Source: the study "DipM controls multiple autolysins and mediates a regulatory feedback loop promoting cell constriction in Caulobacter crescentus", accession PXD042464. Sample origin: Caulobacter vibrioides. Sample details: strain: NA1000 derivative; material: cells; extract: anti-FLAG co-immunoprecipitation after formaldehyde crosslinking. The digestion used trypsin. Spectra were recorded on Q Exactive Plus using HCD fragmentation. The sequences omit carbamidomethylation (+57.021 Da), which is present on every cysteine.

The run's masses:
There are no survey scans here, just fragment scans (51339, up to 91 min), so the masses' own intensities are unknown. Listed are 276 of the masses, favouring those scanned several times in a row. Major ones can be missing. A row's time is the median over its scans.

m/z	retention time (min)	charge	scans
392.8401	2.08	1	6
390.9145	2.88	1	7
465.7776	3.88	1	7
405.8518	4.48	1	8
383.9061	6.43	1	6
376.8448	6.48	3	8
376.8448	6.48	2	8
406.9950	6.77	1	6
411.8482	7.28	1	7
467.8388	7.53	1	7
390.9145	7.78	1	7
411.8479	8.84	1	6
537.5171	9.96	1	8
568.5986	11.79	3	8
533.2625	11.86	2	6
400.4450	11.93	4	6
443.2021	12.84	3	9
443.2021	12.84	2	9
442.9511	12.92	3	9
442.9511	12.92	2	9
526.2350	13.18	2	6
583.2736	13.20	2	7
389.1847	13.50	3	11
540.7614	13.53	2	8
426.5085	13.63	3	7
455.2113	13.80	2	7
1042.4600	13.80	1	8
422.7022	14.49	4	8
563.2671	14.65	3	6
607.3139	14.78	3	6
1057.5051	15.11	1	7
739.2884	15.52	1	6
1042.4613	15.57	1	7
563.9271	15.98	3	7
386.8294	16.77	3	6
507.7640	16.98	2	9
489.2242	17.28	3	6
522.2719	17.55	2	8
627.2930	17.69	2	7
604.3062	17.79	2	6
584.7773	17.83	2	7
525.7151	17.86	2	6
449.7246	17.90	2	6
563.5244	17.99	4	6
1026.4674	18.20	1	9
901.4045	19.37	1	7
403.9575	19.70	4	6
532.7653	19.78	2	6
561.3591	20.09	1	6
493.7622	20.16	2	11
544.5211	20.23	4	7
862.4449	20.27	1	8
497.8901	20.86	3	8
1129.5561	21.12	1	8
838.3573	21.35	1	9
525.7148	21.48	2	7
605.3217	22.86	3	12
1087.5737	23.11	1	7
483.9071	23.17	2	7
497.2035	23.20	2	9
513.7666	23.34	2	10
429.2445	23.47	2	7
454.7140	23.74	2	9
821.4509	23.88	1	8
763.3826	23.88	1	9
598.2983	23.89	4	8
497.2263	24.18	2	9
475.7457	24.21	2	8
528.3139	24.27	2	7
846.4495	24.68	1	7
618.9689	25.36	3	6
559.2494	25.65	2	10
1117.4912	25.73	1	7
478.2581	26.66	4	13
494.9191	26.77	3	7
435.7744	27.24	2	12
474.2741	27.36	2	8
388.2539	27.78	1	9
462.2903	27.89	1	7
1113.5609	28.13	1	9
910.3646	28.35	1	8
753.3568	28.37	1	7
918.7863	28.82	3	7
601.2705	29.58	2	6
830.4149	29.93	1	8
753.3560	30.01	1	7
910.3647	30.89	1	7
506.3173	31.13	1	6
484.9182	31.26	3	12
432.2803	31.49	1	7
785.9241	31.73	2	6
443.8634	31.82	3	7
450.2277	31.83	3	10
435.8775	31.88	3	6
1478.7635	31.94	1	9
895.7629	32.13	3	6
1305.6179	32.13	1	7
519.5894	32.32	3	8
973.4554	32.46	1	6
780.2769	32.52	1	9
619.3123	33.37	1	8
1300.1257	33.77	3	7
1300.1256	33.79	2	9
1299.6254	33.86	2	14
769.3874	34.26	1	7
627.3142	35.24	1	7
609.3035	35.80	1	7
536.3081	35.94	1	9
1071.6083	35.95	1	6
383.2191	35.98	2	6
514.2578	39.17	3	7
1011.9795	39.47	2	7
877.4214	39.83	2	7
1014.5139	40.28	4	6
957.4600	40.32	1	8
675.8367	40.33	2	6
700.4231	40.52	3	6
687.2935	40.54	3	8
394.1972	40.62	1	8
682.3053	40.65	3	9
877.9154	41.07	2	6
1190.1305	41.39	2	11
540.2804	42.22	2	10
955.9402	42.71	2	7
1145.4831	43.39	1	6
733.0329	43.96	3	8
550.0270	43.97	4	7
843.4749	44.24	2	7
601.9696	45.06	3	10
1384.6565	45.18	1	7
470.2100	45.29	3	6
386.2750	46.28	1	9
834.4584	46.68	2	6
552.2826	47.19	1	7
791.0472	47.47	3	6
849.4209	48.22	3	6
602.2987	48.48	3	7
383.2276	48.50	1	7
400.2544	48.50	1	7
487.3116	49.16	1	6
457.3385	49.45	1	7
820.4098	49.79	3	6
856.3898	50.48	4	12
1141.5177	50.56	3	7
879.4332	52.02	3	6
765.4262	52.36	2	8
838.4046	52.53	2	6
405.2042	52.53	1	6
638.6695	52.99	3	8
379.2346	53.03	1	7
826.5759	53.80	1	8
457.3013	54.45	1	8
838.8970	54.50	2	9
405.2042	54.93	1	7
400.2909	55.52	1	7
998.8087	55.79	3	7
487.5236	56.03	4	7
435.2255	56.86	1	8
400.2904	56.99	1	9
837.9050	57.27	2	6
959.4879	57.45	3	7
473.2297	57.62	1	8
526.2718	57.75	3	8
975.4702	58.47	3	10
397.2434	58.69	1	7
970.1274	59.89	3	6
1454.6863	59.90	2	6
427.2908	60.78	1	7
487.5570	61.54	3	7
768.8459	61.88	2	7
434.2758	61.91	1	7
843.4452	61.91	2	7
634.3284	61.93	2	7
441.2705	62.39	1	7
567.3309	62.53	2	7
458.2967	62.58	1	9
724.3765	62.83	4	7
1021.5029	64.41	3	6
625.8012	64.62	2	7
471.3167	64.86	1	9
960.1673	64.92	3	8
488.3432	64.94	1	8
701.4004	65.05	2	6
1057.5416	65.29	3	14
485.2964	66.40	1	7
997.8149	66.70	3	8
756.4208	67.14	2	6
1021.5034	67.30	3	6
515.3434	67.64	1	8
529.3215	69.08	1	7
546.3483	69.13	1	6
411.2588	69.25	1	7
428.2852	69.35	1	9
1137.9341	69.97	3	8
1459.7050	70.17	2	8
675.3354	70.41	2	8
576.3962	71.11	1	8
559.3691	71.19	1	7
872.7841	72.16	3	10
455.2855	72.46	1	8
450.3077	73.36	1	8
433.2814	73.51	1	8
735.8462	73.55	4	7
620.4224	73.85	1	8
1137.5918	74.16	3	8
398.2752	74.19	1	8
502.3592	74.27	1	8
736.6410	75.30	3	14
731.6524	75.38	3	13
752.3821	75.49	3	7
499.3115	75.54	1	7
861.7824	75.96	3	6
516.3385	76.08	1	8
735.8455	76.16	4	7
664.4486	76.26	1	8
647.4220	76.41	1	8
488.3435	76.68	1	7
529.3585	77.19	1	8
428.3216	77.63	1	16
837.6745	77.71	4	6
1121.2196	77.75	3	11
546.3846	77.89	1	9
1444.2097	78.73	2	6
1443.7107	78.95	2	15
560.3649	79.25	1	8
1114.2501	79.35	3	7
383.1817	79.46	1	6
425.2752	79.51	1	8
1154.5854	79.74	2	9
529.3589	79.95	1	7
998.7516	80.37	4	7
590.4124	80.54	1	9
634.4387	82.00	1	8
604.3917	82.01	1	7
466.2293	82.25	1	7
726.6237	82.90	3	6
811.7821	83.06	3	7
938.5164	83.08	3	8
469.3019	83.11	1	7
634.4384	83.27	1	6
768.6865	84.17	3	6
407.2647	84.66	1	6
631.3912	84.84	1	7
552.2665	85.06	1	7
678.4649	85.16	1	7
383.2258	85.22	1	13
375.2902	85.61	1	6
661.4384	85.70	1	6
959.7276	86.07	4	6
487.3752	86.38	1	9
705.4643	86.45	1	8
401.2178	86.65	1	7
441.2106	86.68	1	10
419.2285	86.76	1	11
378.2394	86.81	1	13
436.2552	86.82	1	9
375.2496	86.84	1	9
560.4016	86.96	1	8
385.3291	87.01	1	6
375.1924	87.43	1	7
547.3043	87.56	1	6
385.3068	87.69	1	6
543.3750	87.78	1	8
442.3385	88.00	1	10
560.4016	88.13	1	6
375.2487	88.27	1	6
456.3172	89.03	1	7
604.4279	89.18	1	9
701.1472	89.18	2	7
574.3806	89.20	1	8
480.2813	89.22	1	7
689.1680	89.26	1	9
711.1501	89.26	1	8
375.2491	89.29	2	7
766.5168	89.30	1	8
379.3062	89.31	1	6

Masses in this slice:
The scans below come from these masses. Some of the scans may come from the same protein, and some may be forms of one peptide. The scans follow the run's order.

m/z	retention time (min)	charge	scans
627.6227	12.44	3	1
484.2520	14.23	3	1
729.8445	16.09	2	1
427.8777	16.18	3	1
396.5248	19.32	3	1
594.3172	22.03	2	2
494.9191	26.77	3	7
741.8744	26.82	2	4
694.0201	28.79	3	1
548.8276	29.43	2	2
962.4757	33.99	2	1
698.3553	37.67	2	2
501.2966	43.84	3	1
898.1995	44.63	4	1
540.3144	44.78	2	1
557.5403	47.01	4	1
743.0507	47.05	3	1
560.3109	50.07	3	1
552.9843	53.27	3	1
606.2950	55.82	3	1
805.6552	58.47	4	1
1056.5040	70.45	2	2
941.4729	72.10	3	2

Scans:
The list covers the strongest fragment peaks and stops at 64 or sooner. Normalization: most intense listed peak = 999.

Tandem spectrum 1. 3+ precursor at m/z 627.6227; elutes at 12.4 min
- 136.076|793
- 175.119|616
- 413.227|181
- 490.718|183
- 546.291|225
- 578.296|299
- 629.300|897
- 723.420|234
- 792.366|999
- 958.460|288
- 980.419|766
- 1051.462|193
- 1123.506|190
Proposed peptide: NKGEQTTAAGMYSETHR (probable)
Marked peaks: imm Y = 136.076, y1 = 175.119, y3 = 413.227, y8^2 = 490.718, y5 = 629.300, y6 = 792.366, b10 = 958.460, y8 = 980.419, y9 = 1051.462

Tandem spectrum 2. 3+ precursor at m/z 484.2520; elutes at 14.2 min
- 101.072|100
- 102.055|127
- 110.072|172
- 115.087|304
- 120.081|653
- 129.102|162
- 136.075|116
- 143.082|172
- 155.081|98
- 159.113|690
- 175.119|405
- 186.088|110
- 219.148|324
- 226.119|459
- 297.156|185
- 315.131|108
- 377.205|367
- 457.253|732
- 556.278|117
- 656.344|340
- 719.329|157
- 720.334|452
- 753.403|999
Proposed peptide: AAVAENAAPGAAPGQR (probable)
Marked peaks: imm Q = 101.072, imm E = 102.055, a2 = 115.087, b2 = 143.082, int(PG) = 155.081, y1 = 175.119, int(NA) = 186.088, int(APG) = 226.119, int(AAPG) = 297.156, int(AEN) = 315.131, y8^2 = 377.205, y4 = 457.253, b6 = 556.278, y7 = 656.344, y8 = 753.403

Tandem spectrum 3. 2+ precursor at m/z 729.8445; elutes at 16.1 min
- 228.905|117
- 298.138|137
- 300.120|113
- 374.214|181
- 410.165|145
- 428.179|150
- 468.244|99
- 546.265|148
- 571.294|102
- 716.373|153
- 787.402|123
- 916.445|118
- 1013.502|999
Proposed peptide: AGDTTPEAAVGDQAR (probable)
Marked peaks: int(PEA) = 298.138, y3 = 374.214, b5-H2O = 428.179, int(PEAAV) = 468.244, y5 = 546.265, y7 = 716.373, y8 = 787.402, y9 = 916.445, y10 = 1013.502

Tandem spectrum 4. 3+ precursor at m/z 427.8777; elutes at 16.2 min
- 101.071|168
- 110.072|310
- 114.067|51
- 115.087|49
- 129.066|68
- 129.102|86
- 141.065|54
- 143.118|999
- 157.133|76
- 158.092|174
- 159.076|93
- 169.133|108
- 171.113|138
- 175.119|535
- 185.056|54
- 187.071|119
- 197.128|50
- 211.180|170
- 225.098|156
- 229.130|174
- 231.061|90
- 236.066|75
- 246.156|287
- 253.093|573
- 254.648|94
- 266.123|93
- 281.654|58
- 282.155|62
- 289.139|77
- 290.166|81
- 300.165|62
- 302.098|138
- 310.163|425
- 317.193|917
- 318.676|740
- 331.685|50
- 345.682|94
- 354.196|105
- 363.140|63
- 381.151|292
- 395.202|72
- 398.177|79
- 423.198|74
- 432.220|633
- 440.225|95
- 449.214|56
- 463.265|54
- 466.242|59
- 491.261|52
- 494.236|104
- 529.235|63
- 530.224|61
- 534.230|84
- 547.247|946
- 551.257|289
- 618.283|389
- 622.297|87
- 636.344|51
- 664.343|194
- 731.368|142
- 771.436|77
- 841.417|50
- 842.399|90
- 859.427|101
Proposed peptide: GLDHQLADDAAR (secure)
Marked peaks: imm Q = 101.071, imm H = 110.072, a2 = 143.118, y1-NH3 = 158.092, int(AD-CO) = 159.076, b2 = 171.113, y1 = 175.119, int(AD) = 187.071, int(DH-CO) = 225.098, y2-NH3 = 229.130, int(DD) = 231.061, y2 = 246.156, int(DH) = 253.093, int(HQ) = 266.123, y3-NH3 = 300.165, int(ADD) = 302.098, y3 = 317.193, int(DHQ) = 381.151, a4 = 395.202, b4 = 423.198, y4 = 432.220, int(LDHQ) = 494.236, y5-H2O = 529.235, y5-NH3 = 530.224, b5-NH3 = 534.230, y5 = 547.247, b5 = 551.257, y6 = 618.283, a6 = 636.344, b6 = 664.343, y7 = 731.368, y8-H2O = 841.417, y8-NH3 = 842.399, y8 = 859.427

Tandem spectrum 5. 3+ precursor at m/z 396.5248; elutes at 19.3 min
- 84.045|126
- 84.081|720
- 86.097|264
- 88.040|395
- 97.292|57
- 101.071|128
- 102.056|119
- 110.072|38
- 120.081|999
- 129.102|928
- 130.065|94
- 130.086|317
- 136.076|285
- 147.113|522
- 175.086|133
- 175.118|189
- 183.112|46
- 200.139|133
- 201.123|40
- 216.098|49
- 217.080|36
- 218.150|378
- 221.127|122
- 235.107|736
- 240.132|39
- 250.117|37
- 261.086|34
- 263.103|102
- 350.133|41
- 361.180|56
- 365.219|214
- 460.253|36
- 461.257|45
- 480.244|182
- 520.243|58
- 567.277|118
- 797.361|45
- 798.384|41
Proposed peptide: DFKETSDFAK (secure)
Marked peaks: imm E-H2O = 84.045, imm K-NH3 = 84.081, a1 = 88.040, imm E = 102.056, imm F = 120.081, y1-H2O = 129.102, y1-NH3 = 130.086, y1 = 147.113, y3^2 = 183.112, y2-H2O = 200.139, y2-NH3 = 201.123, y2 = 218.150, a2 = 235.107, b2 = 263.103, int(SDF) = 350.133, y3 = 365.219, y4 = 480.244, b4 = 520.243, y5 = 567.277, y7 = 797.361

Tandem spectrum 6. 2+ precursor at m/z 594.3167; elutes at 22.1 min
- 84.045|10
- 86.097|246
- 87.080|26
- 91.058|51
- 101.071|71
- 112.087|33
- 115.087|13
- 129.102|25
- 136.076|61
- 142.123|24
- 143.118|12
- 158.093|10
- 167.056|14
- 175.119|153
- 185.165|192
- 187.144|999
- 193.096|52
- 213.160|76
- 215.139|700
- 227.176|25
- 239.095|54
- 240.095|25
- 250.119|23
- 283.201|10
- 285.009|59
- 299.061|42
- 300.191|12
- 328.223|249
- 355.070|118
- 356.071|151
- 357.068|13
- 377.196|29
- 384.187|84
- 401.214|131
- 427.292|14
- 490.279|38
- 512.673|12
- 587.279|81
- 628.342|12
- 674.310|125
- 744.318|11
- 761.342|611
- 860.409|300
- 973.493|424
Proposed peptide: TILVSSGEPER (secure)
Marked peaks: imm E-H2O = 84.045, imm L/I = 86.097, imm R-NH3 = 112.087, y1-NH3 = 158.093, y1 = 175.119, int(LV-CO) = 185.165, a2 = 187.144, int(LV) = 213.160, b2 = 215.139, int(IL) = 227.176, int(LVS) = 300.191, b3 = 328.223, y3-NH3 = 384.187, y3 = 401.214, b4 = 427.292, y5 = 587.279, y6 = 674.310, y7-NH3 = 744.318, y7 = 761.342, y8 = 860.409, y9 = 973.493

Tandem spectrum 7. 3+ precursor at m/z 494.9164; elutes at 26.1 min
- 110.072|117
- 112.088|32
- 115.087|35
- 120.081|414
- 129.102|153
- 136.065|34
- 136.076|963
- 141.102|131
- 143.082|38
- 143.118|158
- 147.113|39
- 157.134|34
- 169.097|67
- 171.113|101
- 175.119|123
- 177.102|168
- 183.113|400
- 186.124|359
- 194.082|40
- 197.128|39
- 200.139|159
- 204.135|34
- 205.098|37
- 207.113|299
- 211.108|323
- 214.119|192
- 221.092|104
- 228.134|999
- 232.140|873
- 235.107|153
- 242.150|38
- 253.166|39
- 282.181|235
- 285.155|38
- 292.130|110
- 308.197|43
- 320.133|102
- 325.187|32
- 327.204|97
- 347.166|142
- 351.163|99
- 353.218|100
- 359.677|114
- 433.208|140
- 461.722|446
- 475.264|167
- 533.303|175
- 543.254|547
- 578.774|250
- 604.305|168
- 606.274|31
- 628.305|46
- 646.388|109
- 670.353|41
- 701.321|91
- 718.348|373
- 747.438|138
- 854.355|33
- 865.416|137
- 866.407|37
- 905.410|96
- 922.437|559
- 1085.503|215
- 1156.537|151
Proposed peptide: LNVAYGFNEKDGR (secure)
Marked peaks: imm R-NH3 = 112.088, imm F = 120.081, imm Y = 136.076, int(VA-CO) = 143.118, int(VA) = 171.113, y1 = 175.119, int(GF-CO) = 177.102, int(NV-CO) = 186.124, a2 = 200.139, int(GF) = 205.098, int(AY-CO) = 207.113, b2-NH3 = 211.108, int(NV) = 214.119, int(YG) = 221.092, b2 = 228.134, y2 = 232.140, int(AY) = 235.107, int(NVA) = 285.155, int(AYG) = 292.130, b3 = 327.204, y3 = 347.166, y6-NH3^2 = 351.163, y6^2 = 359.677, y7^2 = 433.208, y8^2 = 461.722, y4 = 475.264, y9^2 = 543.254, y10^2 = 578.774, y5 = 604.305, y11^2 = 628.305, y6-NH3 = 701.321, y6 = 718.348, y7 = 865.416, y8-NH3 = 905.410, y8 = 922.437, y9 = 1085.503, y10 = 1156.537

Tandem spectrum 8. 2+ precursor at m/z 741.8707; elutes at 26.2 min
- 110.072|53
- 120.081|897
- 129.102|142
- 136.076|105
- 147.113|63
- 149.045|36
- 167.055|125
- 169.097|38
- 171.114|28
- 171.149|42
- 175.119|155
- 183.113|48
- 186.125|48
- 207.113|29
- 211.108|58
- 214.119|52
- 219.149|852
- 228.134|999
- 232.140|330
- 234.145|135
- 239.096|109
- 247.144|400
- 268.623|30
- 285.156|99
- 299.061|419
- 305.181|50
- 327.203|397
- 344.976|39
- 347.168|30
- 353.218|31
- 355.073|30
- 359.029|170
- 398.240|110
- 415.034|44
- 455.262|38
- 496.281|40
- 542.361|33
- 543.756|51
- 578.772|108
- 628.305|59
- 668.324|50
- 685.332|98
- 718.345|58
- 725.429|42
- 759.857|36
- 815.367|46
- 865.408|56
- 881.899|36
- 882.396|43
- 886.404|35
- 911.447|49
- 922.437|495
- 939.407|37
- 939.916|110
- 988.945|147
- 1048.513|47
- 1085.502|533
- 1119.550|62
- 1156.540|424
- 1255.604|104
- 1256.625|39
Same neutral mass as scan 7, in a different charge state and at about the same time. Shared peaks include scan 7's y3, y6, y7, y8, y9, y10, y10^2 and y11^2.
Proposed peptide: LNVAYGFNEKDGR (secure)
Marked peaks: imm F = 120.081, imm Y = 136.076, int(VA) = 171.114, y1 = 175.119, int(NV-CO) = 186.125, b2-NH3 = 211.108, int(NV) = 214.119, b2 = 228.134, y2 = 232.140, int(NVA) = 285.156, b3 = 327.203, y3 = 347.168, b4 = 398.240, y10^2 = 578.772, y11^2 = 628.305, y12^2 = 685.332, y6 = 718.345, y7 = 865.408, y8 = 922.437, y9 = 1085.502, b10-NH3 = 1119.550, y10 = 1156.540, y11 = 1255.604
Likely also present: FVVDDENGDLAHKDESFASK, 3+, precursor 741.68. Ions: y1 = 147.113, y2 = 234.145, b2 = 247.144, y3 = 305.181, y6 = 668.324, y8 = 911.447, y9 = 1048.513

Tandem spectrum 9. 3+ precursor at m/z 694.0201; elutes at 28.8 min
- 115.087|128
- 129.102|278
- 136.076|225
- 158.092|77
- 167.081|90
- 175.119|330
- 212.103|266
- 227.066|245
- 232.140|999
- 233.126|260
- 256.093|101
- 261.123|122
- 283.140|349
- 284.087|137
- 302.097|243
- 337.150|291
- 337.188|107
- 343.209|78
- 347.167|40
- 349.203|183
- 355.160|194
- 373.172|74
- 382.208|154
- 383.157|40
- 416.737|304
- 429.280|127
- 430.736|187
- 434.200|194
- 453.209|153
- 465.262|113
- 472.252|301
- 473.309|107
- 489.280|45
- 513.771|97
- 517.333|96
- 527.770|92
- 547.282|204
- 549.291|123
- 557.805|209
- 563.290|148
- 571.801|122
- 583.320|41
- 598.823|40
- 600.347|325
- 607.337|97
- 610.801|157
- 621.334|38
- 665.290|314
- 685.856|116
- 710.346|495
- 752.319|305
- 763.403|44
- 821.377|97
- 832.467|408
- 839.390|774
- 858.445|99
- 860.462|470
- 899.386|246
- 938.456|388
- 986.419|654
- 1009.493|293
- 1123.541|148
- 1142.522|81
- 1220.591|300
Proposed peptide: RSVEKPYPNAVEYISDGR (secure)
Marked peaks: imm Y = 136.076, y1-NH3 = 158.092, y1 = 175.119, int(PN) = 212.103, y2 = 232.140, int(PY) = 261.123, int(PNA) = 283.140, b3 = 343.209, y3 = 347.167, b6^2 = 349.203, int(ISDG) = 373.172, int(PNAV) = 382.208, b7^2 = 430.736, y4 = 434.200, b4 = 472.252, b9-NH3^2 = 527.770, y5 = 547.282, b10-NH3^2 = 563.290, b10^2 = 571.801, b5-NH3 = 583.320, b5 = 600.347, y11^2 = 610.801, b11^2 = 621.334, b12^2 = 685.856, y6 = 710.346, y7-H2O = 821.377, a7 = 832.467, y7 = 839.390, b15-H2O^2 = 858.445, b7 = 860.462, y8 = 938.456, y9 = 1009.493, y10 = 1123.541, y11 = 1220.591

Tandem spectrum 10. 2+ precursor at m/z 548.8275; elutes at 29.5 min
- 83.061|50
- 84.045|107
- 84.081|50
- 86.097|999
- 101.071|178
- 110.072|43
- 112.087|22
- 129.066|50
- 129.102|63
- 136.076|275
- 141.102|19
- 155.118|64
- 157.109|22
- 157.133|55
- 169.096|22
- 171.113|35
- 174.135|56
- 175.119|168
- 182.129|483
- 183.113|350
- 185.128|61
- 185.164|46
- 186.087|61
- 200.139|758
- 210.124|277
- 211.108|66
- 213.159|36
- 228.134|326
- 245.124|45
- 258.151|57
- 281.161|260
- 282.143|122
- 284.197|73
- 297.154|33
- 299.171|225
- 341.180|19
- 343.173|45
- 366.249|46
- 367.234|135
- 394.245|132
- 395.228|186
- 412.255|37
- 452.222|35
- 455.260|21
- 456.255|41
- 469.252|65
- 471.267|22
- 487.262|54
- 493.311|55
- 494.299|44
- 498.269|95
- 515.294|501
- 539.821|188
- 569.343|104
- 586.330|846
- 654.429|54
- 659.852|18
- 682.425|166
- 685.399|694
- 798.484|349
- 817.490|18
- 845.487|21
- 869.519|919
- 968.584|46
Proposed peptide: QVALVAPSGVR (secure)
Marked peaks: imm Q-NH3 = 84.045, imm L/I = 86.097, a1 = 101.071, imm R-NH3 = 112.087, int(AP-CO) = 141.102, y1-H2O = 157.109, int(AL-CO) = 157.133, int(AP) = 169.096, int(VA) = 171.113, y1 = 175.119, int(AL) = 185.128, int(LV-CO) = 185.164, a2 = 200.139, b2-H2O = 210.124, b2-NH3 = 211.108, int(LV) = 213.159, b2 = 228.134, y5^2 = 258.151, b3-H2O = 281.161, b3-NH3 = 282.143, int(VAL) = 284.197, b3 = 299.171, int(PSGV) = 341.180, b4-H2O = 394.245, b4-NH3 = 395.228, b4 = 412.255, b5-H2O = 493.311, b5-NH3 = 494.299, y5-NH3 = 498.269, y5 = 515.294, prec-H2O^2 = 539.821, y6 = 586.330, y7 = 685.399, y8 = 798.484, y9 = 869.519, y10 = 968.584

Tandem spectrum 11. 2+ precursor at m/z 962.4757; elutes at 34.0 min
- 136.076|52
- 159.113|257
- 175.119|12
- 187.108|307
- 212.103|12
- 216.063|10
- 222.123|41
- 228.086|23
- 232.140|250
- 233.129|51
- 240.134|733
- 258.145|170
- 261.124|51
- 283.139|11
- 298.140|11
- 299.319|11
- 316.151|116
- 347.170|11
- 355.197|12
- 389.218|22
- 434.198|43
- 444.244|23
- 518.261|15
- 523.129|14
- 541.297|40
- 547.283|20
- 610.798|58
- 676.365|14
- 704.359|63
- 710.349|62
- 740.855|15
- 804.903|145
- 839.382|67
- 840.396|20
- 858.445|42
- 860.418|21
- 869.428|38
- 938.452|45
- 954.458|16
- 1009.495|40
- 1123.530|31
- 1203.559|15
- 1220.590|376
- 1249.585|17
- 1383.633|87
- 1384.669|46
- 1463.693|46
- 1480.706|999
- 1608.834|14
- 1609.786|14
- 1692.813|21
Against scan 9, the neutral mass is about 156.10 Da lighter. The peaks in common include that scan's y5, y6, y7, y8, y9, y10, y11 and y11^2. Shifted by that mass: that scan's b3 to 187.108 (b2 here), b4 to 316.151 (b3 here), b5 to 444.244 (b4 here), b7 to 704.359 (b6 here).
Proposed peptide: SVEKPYPNAVEYISDGR (secure)
Marked peaks: imm Y = 136.076, a2 = 159.113, y1 = 175.119, b2 = 187.108, int(PN) = 212.103, y2 = 232.140, int(PY-CO) = 233.129, int(EK-H2O) = 240.134, int(EK) = 258.145, int(PY) = 261.124, int(PNA) = 283.139, b3-H2O = 298.140, b3 = 316.151, y3 = 347.170, int(EKP) = 355.197, int(KPY) = 389.218, y4 = 434.198, b4 = 444.244, int(EKPY) = 518.261, b5 = 541.297, y5 = 547.283, y11^2 = 610.798, a6 = 676.365, b6 = 704.359, y6 = 710.349, y13^2 = 740.855, y14^2 = 804.903, y7 = 839.382, y15-H2O^2 = 860.418, y15^2 = 869.428, y8 = 938.452, y9 = 1009.495, y10 = 1123.530, y11-NH3 = 1203.559, y11 = 1220.590, y13-NH3 = 1463.693, y13 = 1480.706, b15 = 1692.813

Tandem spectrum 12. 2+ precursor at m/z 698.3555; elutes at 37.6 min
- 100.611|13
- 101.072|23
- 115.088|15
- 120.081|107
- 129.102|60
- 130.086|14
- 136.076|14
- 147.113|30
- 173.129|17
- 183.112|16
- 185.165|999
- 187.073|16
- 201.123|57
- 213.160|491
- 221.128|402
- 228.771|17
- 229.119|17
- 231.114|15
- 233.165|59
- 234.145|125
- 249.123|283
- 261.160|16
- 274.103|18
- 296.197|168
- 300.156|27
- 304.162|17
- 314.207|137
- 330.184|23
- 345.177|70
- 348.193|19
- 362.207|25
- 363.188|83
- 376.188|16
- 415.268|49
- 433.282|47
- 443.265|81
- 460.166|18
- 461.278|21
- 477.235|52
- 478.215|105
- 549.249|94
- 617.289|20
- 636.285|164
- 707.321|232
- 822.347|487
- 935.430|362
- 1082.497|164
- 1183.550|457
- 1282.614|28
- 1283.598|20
Proposed peptide: IVTFIDASADESK (secure)
Marked peaks: imm F = 120.081, y1-H2O = 129.102, y1-NH3 = 130.086, y1 = 147.113, int(VT-CO) = 173.129, int(VT-H2O) = 183.112, a2 = 185.165, int(DA) = 187.073, int(VT) = 201.123, b2 = 213.160, int(TF-CO) = 221.128, int(ID) = 229.119, int(TF-H2O) = 231.114, int(FI-CO) = 233.165, y2 = 234.145, int(TF) = 249.123, int(FI) = 261.160, int(DAS) = 274.103, b3-H2O = 296.197, int(IDA) = 300.156, b3 = 314.207, int(VTF-H2O) = 330.184, y3-H2O = 345.177, int(VTF) = 348.193, int(TFI) = 362.207, y3 = 363.188, int(FID) = 376.188, a4 = 433.282, b4-H2O = 443.265, b4 = 461.278, int(TFID) = 477.235, y4 = 478.215, y5 = 549.249, y6 = 636.285, y7 = 707.321, y8 = 822.347, y9 = 935.430, y10 = 1082.497, y11 = 1183.550, y12 = 1282.614

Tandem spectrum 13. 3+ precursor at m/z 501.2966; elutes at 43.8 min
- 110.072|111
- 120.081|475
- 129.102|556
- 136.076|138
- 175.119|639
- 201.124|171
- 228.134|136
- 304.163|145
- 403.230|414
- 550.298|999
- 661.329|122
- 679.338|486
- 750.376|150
Proposed peptide: LKAIVLNAEFVER (secure)
Marked peaks: imm F = 120.081, y1 = 175.119, int(LN) = 228.134, y2 = 304.163, y3 = 403.230, y4 = 550.298, y5-H2O = 661.329, y5 = 679.338, y6 = 750.376

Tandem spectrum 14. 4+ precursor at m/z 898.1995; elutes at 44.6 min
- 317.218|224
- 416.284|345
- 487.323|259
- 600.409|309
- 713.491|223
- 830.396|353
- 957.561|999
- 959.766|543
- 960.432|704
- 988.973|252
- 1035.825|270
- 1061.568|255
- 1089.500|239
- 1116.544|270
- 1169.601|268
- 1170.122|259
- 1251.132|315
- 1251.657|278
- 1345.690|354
Proposed peptide: NKGEQTTAAGMYSETHRLPETTTQDELLAVVAK (probable)
Marked peaks: y3 = 317.218, y4 = 416.284, y5 = 487.323, y6 = 600.409, y7 = 713.491, b8 = 830.396, y9 = 957.561, b26^3 = 959.766, y19^2 = 1061.568, b11 = 1089.500, y31^3 = 1116.544, y21^2 = 1169.601, y22^2 = 1251.132

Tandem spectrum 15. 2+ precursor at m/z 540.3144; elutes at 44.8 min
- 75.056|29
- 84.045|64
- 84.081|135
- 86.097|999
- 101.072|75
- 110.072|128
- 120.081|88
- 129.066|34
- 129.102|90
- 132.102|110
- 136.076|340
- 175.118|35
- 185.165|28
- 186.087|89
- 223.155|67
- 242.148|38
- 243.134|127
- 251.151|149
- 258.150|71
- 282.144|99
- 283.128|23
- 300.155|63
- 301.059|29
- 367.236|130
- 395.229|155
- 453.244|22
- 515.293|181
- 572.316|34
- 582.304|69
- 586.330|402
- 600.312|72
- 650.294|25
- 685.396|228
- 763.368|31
Compared with scan 10, the neutral mass is about 17.03 Da lighter. Recurring here: scan 10's y1, y5, y5^2, y6 and y7. Moved by the same mass: scan 10's b3 to 282.144, b4 to 395.229.
Proposed peptide: (pyro)-QVALVAPSGVR (secure)
Marked peaks: a1 = 84.045, imm L/I = 86.097, imm Q = 101.072, y1 = 175.118, y5^2 = 258.150, b3 = 282.144, a4 = 367.236, b4 = 395.229, y5 = 515.293, y6 = 586.330, y7 = 685.396

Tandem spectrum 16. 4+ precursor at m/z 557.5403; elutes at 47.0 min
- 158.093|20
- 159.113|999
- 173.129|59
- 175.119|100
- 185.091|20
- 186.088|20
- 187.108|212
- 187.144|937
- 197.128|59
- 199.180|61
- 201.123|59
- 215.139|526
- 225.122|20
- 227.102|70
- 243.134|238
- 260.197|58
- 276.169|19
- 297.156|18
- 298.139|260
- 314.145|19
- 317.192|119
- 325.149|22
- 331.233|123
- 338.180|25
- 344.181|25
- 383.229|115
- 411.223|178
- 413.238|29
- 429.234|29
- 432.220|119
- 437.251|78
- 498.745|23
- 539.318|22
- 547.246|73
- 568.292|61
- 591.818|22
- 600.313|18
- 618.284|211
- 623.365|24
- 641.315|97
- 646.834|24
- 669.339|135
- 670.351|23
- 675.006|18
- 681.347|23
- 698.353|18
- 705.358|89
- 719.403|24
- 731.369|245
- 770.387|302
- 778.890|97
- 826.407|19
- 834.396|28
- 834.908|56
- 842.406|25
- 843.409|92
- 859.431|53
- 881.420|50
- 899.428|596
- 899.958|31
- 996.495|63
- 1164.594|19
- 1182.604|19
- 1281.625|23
Relative to scan 4, this peptide measures about 945.52 Da heavier. Shared peaks include scan 4's y1, y3, y4, y5, y6, y7 and y8.
Proposed peptide: SVELIEFKGLDHQLADDAAR (secure)
Marked peaks: y1-NH3 = 158.093, a2 = 159.113, y1 = 175.119, b2 = 187.108, int(EL-H2O) = 225.122, int(EL) = 243.134, int(FK) = 276.169, b3-H2O = 298.139, y3 = 317.192, b4-H2O = 411.223, b4 = 429.234, y4 = 432.220, y9^2 = 498.745, y5 = 547.246, y16^3 = 600.313, y6 = 618.284, y12^2 = 641.315, y13^2 = 705.358, y7 = 731.369, y14-NH3^2 = 770.387, y14^2 = 778.890, y15-H2O^2 = 834.396, y15-NH3^2 = 834.908, y8-NH3 = 842.406, y15^2 = 843.409, y8 = 859.431, y16^2 = 899.958, y9 = 996.495, y12 = 1281.625
Likely also present: TLETTMVYR, 2+, precursor 557.29. Ions: b2 = 215.139, y2 = 338.180, b3 = 344.181, y3 = 437.251, y4 = 568.292, y5 = 669.339, y7 = 899.428

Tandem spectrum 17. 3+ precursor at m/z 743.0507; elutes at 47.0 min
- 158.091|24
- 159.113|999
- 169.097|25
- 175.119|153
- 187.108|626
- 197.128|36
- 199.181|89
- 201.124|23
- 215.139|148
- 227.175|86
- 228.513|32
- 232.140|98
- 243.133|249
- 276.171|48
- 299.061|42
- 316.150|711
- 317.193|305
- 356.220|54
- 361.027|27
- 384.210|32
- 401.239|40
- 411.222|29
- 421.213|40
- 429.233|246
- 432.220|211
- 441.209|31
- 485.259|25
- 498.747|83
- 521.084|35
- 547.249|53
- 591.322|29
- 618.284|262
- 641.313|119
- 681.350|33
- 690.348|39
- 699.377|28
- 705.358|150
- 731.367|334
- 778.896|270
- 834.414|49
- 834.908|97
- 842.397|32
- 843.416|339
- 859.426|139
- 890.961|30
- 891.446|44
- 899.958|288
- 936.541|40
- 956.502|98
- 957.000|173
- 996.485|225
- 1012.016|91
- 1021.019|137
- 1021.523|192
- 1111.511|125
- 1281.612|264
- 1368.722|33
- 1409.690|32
The same neutral mass as scan 16, in a different charge state and at about the same time. The peaks in common include scan 16's y9, y9^2, y12, y12^2, y13^2, y14^2, y15^2 and y16^2.
Proposed peptide: SVELIEFKGLDHQLADDAAR (secure)
Marked peaks: y1-NH3 = 158.091, a2 = 159.113, b2-H2O = 169.097, y1 = 175.119, b2 = 187.108, int(LI-CO) = 199.181, int(EL-CO) = 215.139, int(LI) = 227.175, int(EL) = 243.133, int(FK) = 276.171, b3 = 316.150, y3 = 317.193, int(ELI) = 356.220, a4 = 401.239, b4-H2O = 411.222, y8-H2O^2 = 421.213, b4 = 429.233, y4 = 432.220, int(ELIE) = 485.259, y9^2 = 498.747, y5 = 547.249, y6 = 618.284, y12^2 = 641.313, y13^2 = 705.358, y7 = 731.367, y14^2 = 778.896, y15-H2O^2 = 834.414, y15-NH3^2 = 834.908, y8-NH3 = 842.397, y15^2 = 843.416, y8 = 859.426, y16-H2O^2 = 890.961, y16-NH3^2 = 891.446, y16^2 = 899.958, y17^2 = 956.502, y17^2 M+1 = 957.000, y9 = 996.485, y18-H2O^2 = 1012.016, y18^2 = 1021.019, y18^2 M+1 = 1021.523, y10 = 1111.511, y12 = 1281.612, b12 = 1368.722

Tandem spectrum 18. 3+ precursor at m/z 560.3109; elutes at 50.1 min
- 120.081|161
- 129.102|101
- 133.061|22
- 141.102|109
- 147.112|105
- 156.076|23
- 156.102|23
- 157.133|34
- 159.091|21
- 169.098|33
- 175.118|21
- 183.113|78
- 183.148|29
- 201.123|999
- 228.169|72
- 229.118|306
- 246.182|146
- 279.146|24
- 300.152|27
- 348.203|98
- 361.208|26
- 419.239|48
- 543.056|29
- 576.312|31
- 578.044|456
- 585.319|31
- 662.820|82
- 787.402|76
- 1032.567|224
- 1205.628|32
Proposed peptide: DLAPLHPGATFVVDVK (probable)
Marked peaks: imm F = 120.081, y1-H2O = 129.102, int(AP-CO) = 141.102, y1 = 147.112, int(AP) = 169.098, a2 = 201.123, y2-H2O = 228.169, b2 = 229.118, y2 = 246.182, b3 = 300.152, int(PLH) = 348.203, y3 = 361.208, int(APLH) = 419.239, y11-H2O^2 = 576.312, y11^2 = 585.319, y10 = 1032.567

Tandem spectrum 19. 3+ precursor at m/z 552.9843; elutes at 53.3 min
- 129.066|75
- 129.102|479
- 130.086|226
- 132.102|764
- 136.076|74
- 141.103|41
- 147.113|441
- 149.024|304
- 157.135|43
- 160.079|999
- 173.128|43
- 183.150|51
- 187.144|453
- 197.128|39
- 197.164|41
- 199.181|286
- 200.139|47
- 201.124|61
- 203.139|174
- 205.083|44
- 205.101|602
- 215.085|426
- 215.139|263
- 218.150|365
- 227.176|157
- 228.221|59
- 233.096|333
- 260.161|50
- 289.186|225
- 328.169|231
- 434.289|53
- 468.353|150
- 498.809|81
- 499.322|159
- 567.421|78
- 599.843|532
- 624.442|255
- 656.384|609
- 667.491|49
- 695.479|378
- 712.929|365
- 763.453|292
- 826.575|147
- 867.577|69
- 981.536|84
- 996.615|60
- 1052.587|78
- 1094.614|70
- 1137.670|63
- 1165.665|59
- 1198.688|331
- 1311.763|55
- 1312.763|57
Proposed peptide: MTLLSDEVRLPIAAK (secure)
Marked peaks: y1-H2O = 129.102, y1-NH3 = 130.086, y1 = 147.113, int(TL-CO) = 187.144, int(TL-H2O) = 197.128, int(LL-CO) = 199.181, y2-H2O = 200.139, y2-NH3 = 201.124, a2 = 205.101, b2-H2O = 215.085, int(TL) = 215.139, y2 = 218.150, int(LL) = 227.176, b2 = 233.096, y3 = 289.186, b3-H2O = 328.169, y8^2 = 434.289, y9^2 = 498.809, y5 = 499.322, y11^2 = 599.843, y12^2 = 656.384, y13^2 = 712.929, y14^2 = 763.453, y8 = 867.577, y9 = 996.615, y10-NH3 = 1094.614, y11 = 1198.688, y12 = 1311.763, y12 M+1 = 1312.763

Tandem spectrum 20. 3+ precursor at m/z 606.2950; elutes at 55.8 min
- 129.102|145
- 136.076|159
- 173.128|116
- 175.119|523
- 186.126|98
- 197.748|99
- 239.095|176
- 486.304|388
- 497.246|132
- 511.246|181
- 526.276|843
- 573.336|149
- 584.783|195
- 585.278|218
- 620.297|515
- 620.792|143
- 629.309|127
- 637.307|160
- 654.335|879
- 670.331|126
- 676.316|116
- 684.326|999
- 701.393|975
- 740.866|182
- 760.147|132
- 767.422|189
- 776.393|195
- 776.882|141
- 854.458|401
Proposed peptide: MEKDPAGSFSLQGFFR (probable)
Marked peaks: y1 = 175.119, y4 = 526.276, y5-NH3 = 637.307, y5 = 654.335, y6 = 767.422, y7 = 854.458

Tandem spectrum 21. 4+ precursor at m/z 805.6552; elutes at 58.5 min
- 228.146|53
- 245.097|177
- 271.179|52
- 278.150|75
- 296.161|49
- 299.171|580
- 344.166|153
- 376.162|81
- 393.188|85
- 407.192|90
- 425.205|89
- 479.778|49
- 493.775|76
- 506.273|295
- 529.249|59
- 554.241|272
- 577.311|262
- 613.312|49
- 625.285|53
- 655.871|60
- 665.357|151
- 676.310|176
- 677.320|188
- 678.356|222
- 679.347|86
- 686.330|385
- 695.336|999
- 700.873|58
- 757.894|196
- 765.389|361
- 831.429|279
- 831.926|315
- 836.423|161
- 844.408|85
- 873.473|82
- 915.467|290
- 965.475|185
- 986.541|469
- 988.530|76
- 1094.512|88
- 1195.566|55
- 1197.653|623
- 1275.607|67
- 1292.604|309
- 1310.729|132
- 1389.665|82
Proposed peptide: no confident match

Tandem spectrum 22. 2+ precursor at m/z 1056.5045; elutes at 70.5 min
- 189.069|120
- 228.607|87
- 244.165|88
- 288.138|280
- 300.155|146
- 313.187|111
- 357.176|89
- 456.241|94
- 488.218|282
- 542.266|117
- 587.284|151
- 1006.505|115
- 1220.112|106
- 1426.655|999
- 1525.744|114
Proposed peptide: MGVAEVVPMDTDLDFTFPK (probable)
Marked peaks: b2 = 189.069, y2 = 244.165, b3 = 288.138, int(VAE) = 300.155, int(GVAE) = 357.176, b5 = 488.218, y9^2 = 542.266, b6 = 587.284, y12 = 1426.655

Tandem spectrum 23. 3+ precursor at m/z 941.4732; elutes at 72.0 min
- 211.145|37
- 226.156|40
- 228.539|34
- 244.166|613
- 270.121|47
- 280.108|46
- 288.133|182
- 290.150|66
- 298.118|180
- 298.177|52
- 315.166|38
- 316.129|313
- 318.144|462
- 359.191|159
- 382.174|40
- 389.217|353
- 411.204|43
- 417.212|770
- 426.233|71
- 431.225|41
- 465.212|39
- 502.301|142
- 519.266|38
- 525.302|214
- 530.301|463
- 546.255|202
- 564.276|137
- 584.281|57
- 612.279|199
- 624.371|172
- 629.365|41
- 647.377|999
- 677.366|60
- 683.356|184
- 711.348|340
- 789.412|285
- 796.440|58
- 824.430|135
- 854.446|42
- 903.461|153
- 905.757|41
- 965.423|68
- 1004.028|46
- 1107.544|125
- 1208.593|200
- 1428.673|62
Proposed peptide: EWLPLSQVVSGPTGYTGFNPYAVDPK (probable)
Marked peaks: y2-H2O = 226.156, y2 = 244.166, a2 = 288.133, b2-H2O = 298.118, int(PLS) = 298.177, int(SQV) = 315.166, b2 = 316.129, y3 = 359.191, b3-H2O = 411.204, int(PLSQ) = 426.233, int(PYAV) = 431.225, int(PLSQV) = 525.302, int(PYAVD) = 546.255, int(PLSQVV) = 624.371, y7 = 789.412, b7 = 854.446, y8 = 903.461, y10 = 1107.544, y11 = 1208.593, y13 = 1428.673

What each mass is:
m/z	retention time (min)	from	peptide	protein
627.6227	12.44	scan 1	NKGEQTTAAGMYSETHR	folD
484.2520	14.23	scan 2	AAVAENAAPGAAPGQR	Magnesium transporter MgtE intracellular domain-containing protein (A0A0H3C9Y2)
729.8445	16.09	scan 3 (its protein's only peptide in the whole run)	AGDTTPEAAVGDQAR	Trypsin-like peptidase domain family protein (A0A0H3IFL3) (rests on one peptide)
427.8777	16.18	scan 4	GLDHQLADDAAR	Acylamino-acid-releasing enzyme (A0A0H3CC42)
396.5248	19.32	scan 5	DFKETSDFAK	nrdR
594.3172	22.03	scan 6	TILVSSGEPER	Acylamino-acid-releasing enzyme (A0A0H3CC42)
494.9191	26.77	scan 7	LNVAYGFNEKDGR	Acylamino-acid-releasing enzyme (A0A0H3CC42)
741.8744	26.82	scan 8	LNVAYGFNEKDGR	Acylamino-acid-releasing enzyme (A0A0H3CC42)
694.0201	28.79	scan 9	RSVEKPYPNAVEYISDGR	Acylamino-acid-releasing enzyme (A0A0H3CC42)
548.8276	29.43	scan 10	QVALVAPSGVR	Acylamino-acid-releasing enzyme (A0A0H3CC42)
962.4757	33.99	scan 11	SVEKPYPNAVEYISDGR	Acylamino-acid-releasing enzyme (A0A0H3CC42)
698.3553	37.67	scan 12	IVTFIDASADESK	Acylamino-acid-releasing enzyme (A0A0H3CC42)
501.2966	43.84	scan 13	LKAIVLNAEFVER	Phosphomannomutase/phosphoglucomutase (A0A0H3CAF5)
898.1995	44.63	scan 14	NKGEQTTAAGMYSETHRLPETTTQDELLAVVAK	folD
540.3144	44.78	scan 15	(pyro)-QVALVAPSGVR	Acylamino-acid-releasing enzyme (A0A0H3CC42)
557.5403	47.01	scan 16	SVELIEFKGLDHQLADDAAR	Acylamino-acid-releasing enzyme (A0A0H3CC42)
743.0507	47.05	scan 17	SVELIEFKGLDHQLADDAAR	Acylamino-acid-releasing enzyme (A0A0H3CC42)
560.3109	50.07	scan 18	DLAPLHPGATFVVDVK	Phosphomannomutase/phosphoglucomutase (A0A0H3CAF5)
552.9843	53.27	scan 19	MTLLSDEVRLPIAAK	Magnesium transporter MgtE intracellular domain-containing protein (A0A0H3C9Y2)
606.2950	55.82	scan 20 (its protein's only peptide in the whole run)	MEKDPAGSFSLQGFFR	Patatin family phospholipase domain protein (A0A0H3CCM4) (rests on one peptide)
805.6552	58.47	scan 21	unknown	-
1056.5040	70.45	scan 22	MGVAEVVPMDTDLDFTFPK	Phosphomannomutase/phosphoglucomutase (A0A0H3CAF5)
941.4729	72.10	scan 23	EWLPLSQVVSGPTGYTGFNPYAVDPK	Acylamino-acid-releasing enzyme (A0A0H3CC42)

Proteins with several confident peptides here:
- Scans 1 and 14: 2 peptides of Bifunctional protein FolD (folD, B8H4A3). These scans cover residues 54-86 of its 297 residues.
- Scans 2 and 19: 2 peptides of Magnesium transporter MgtE intracellular domain-containing protein (CCNA_02138, A0A0H3C9Y2). These scans cover residues 175-189 and 228-243 of its 264 residues.
- Scans 4, 6, 7, 8, 9, 10, 11, 12, 15, 16, 17 and 23: 9 peptides of Acylamino-acid-releasing enzyme (CCNA_03355, A0A0H3CC42). These scans cover residues 50-60, 76-86, 197-214, 247-285, 356-368 and 625-644 of its 661 residues.
- Scans 13, 18 and 22: 3 peptides of Phosphomannomutase/phosphoglucomutase (CCNA_02347, A0A0H3CAF5). These scans cover residues 148-160, 211-229 and 287-302 of its 498 residues.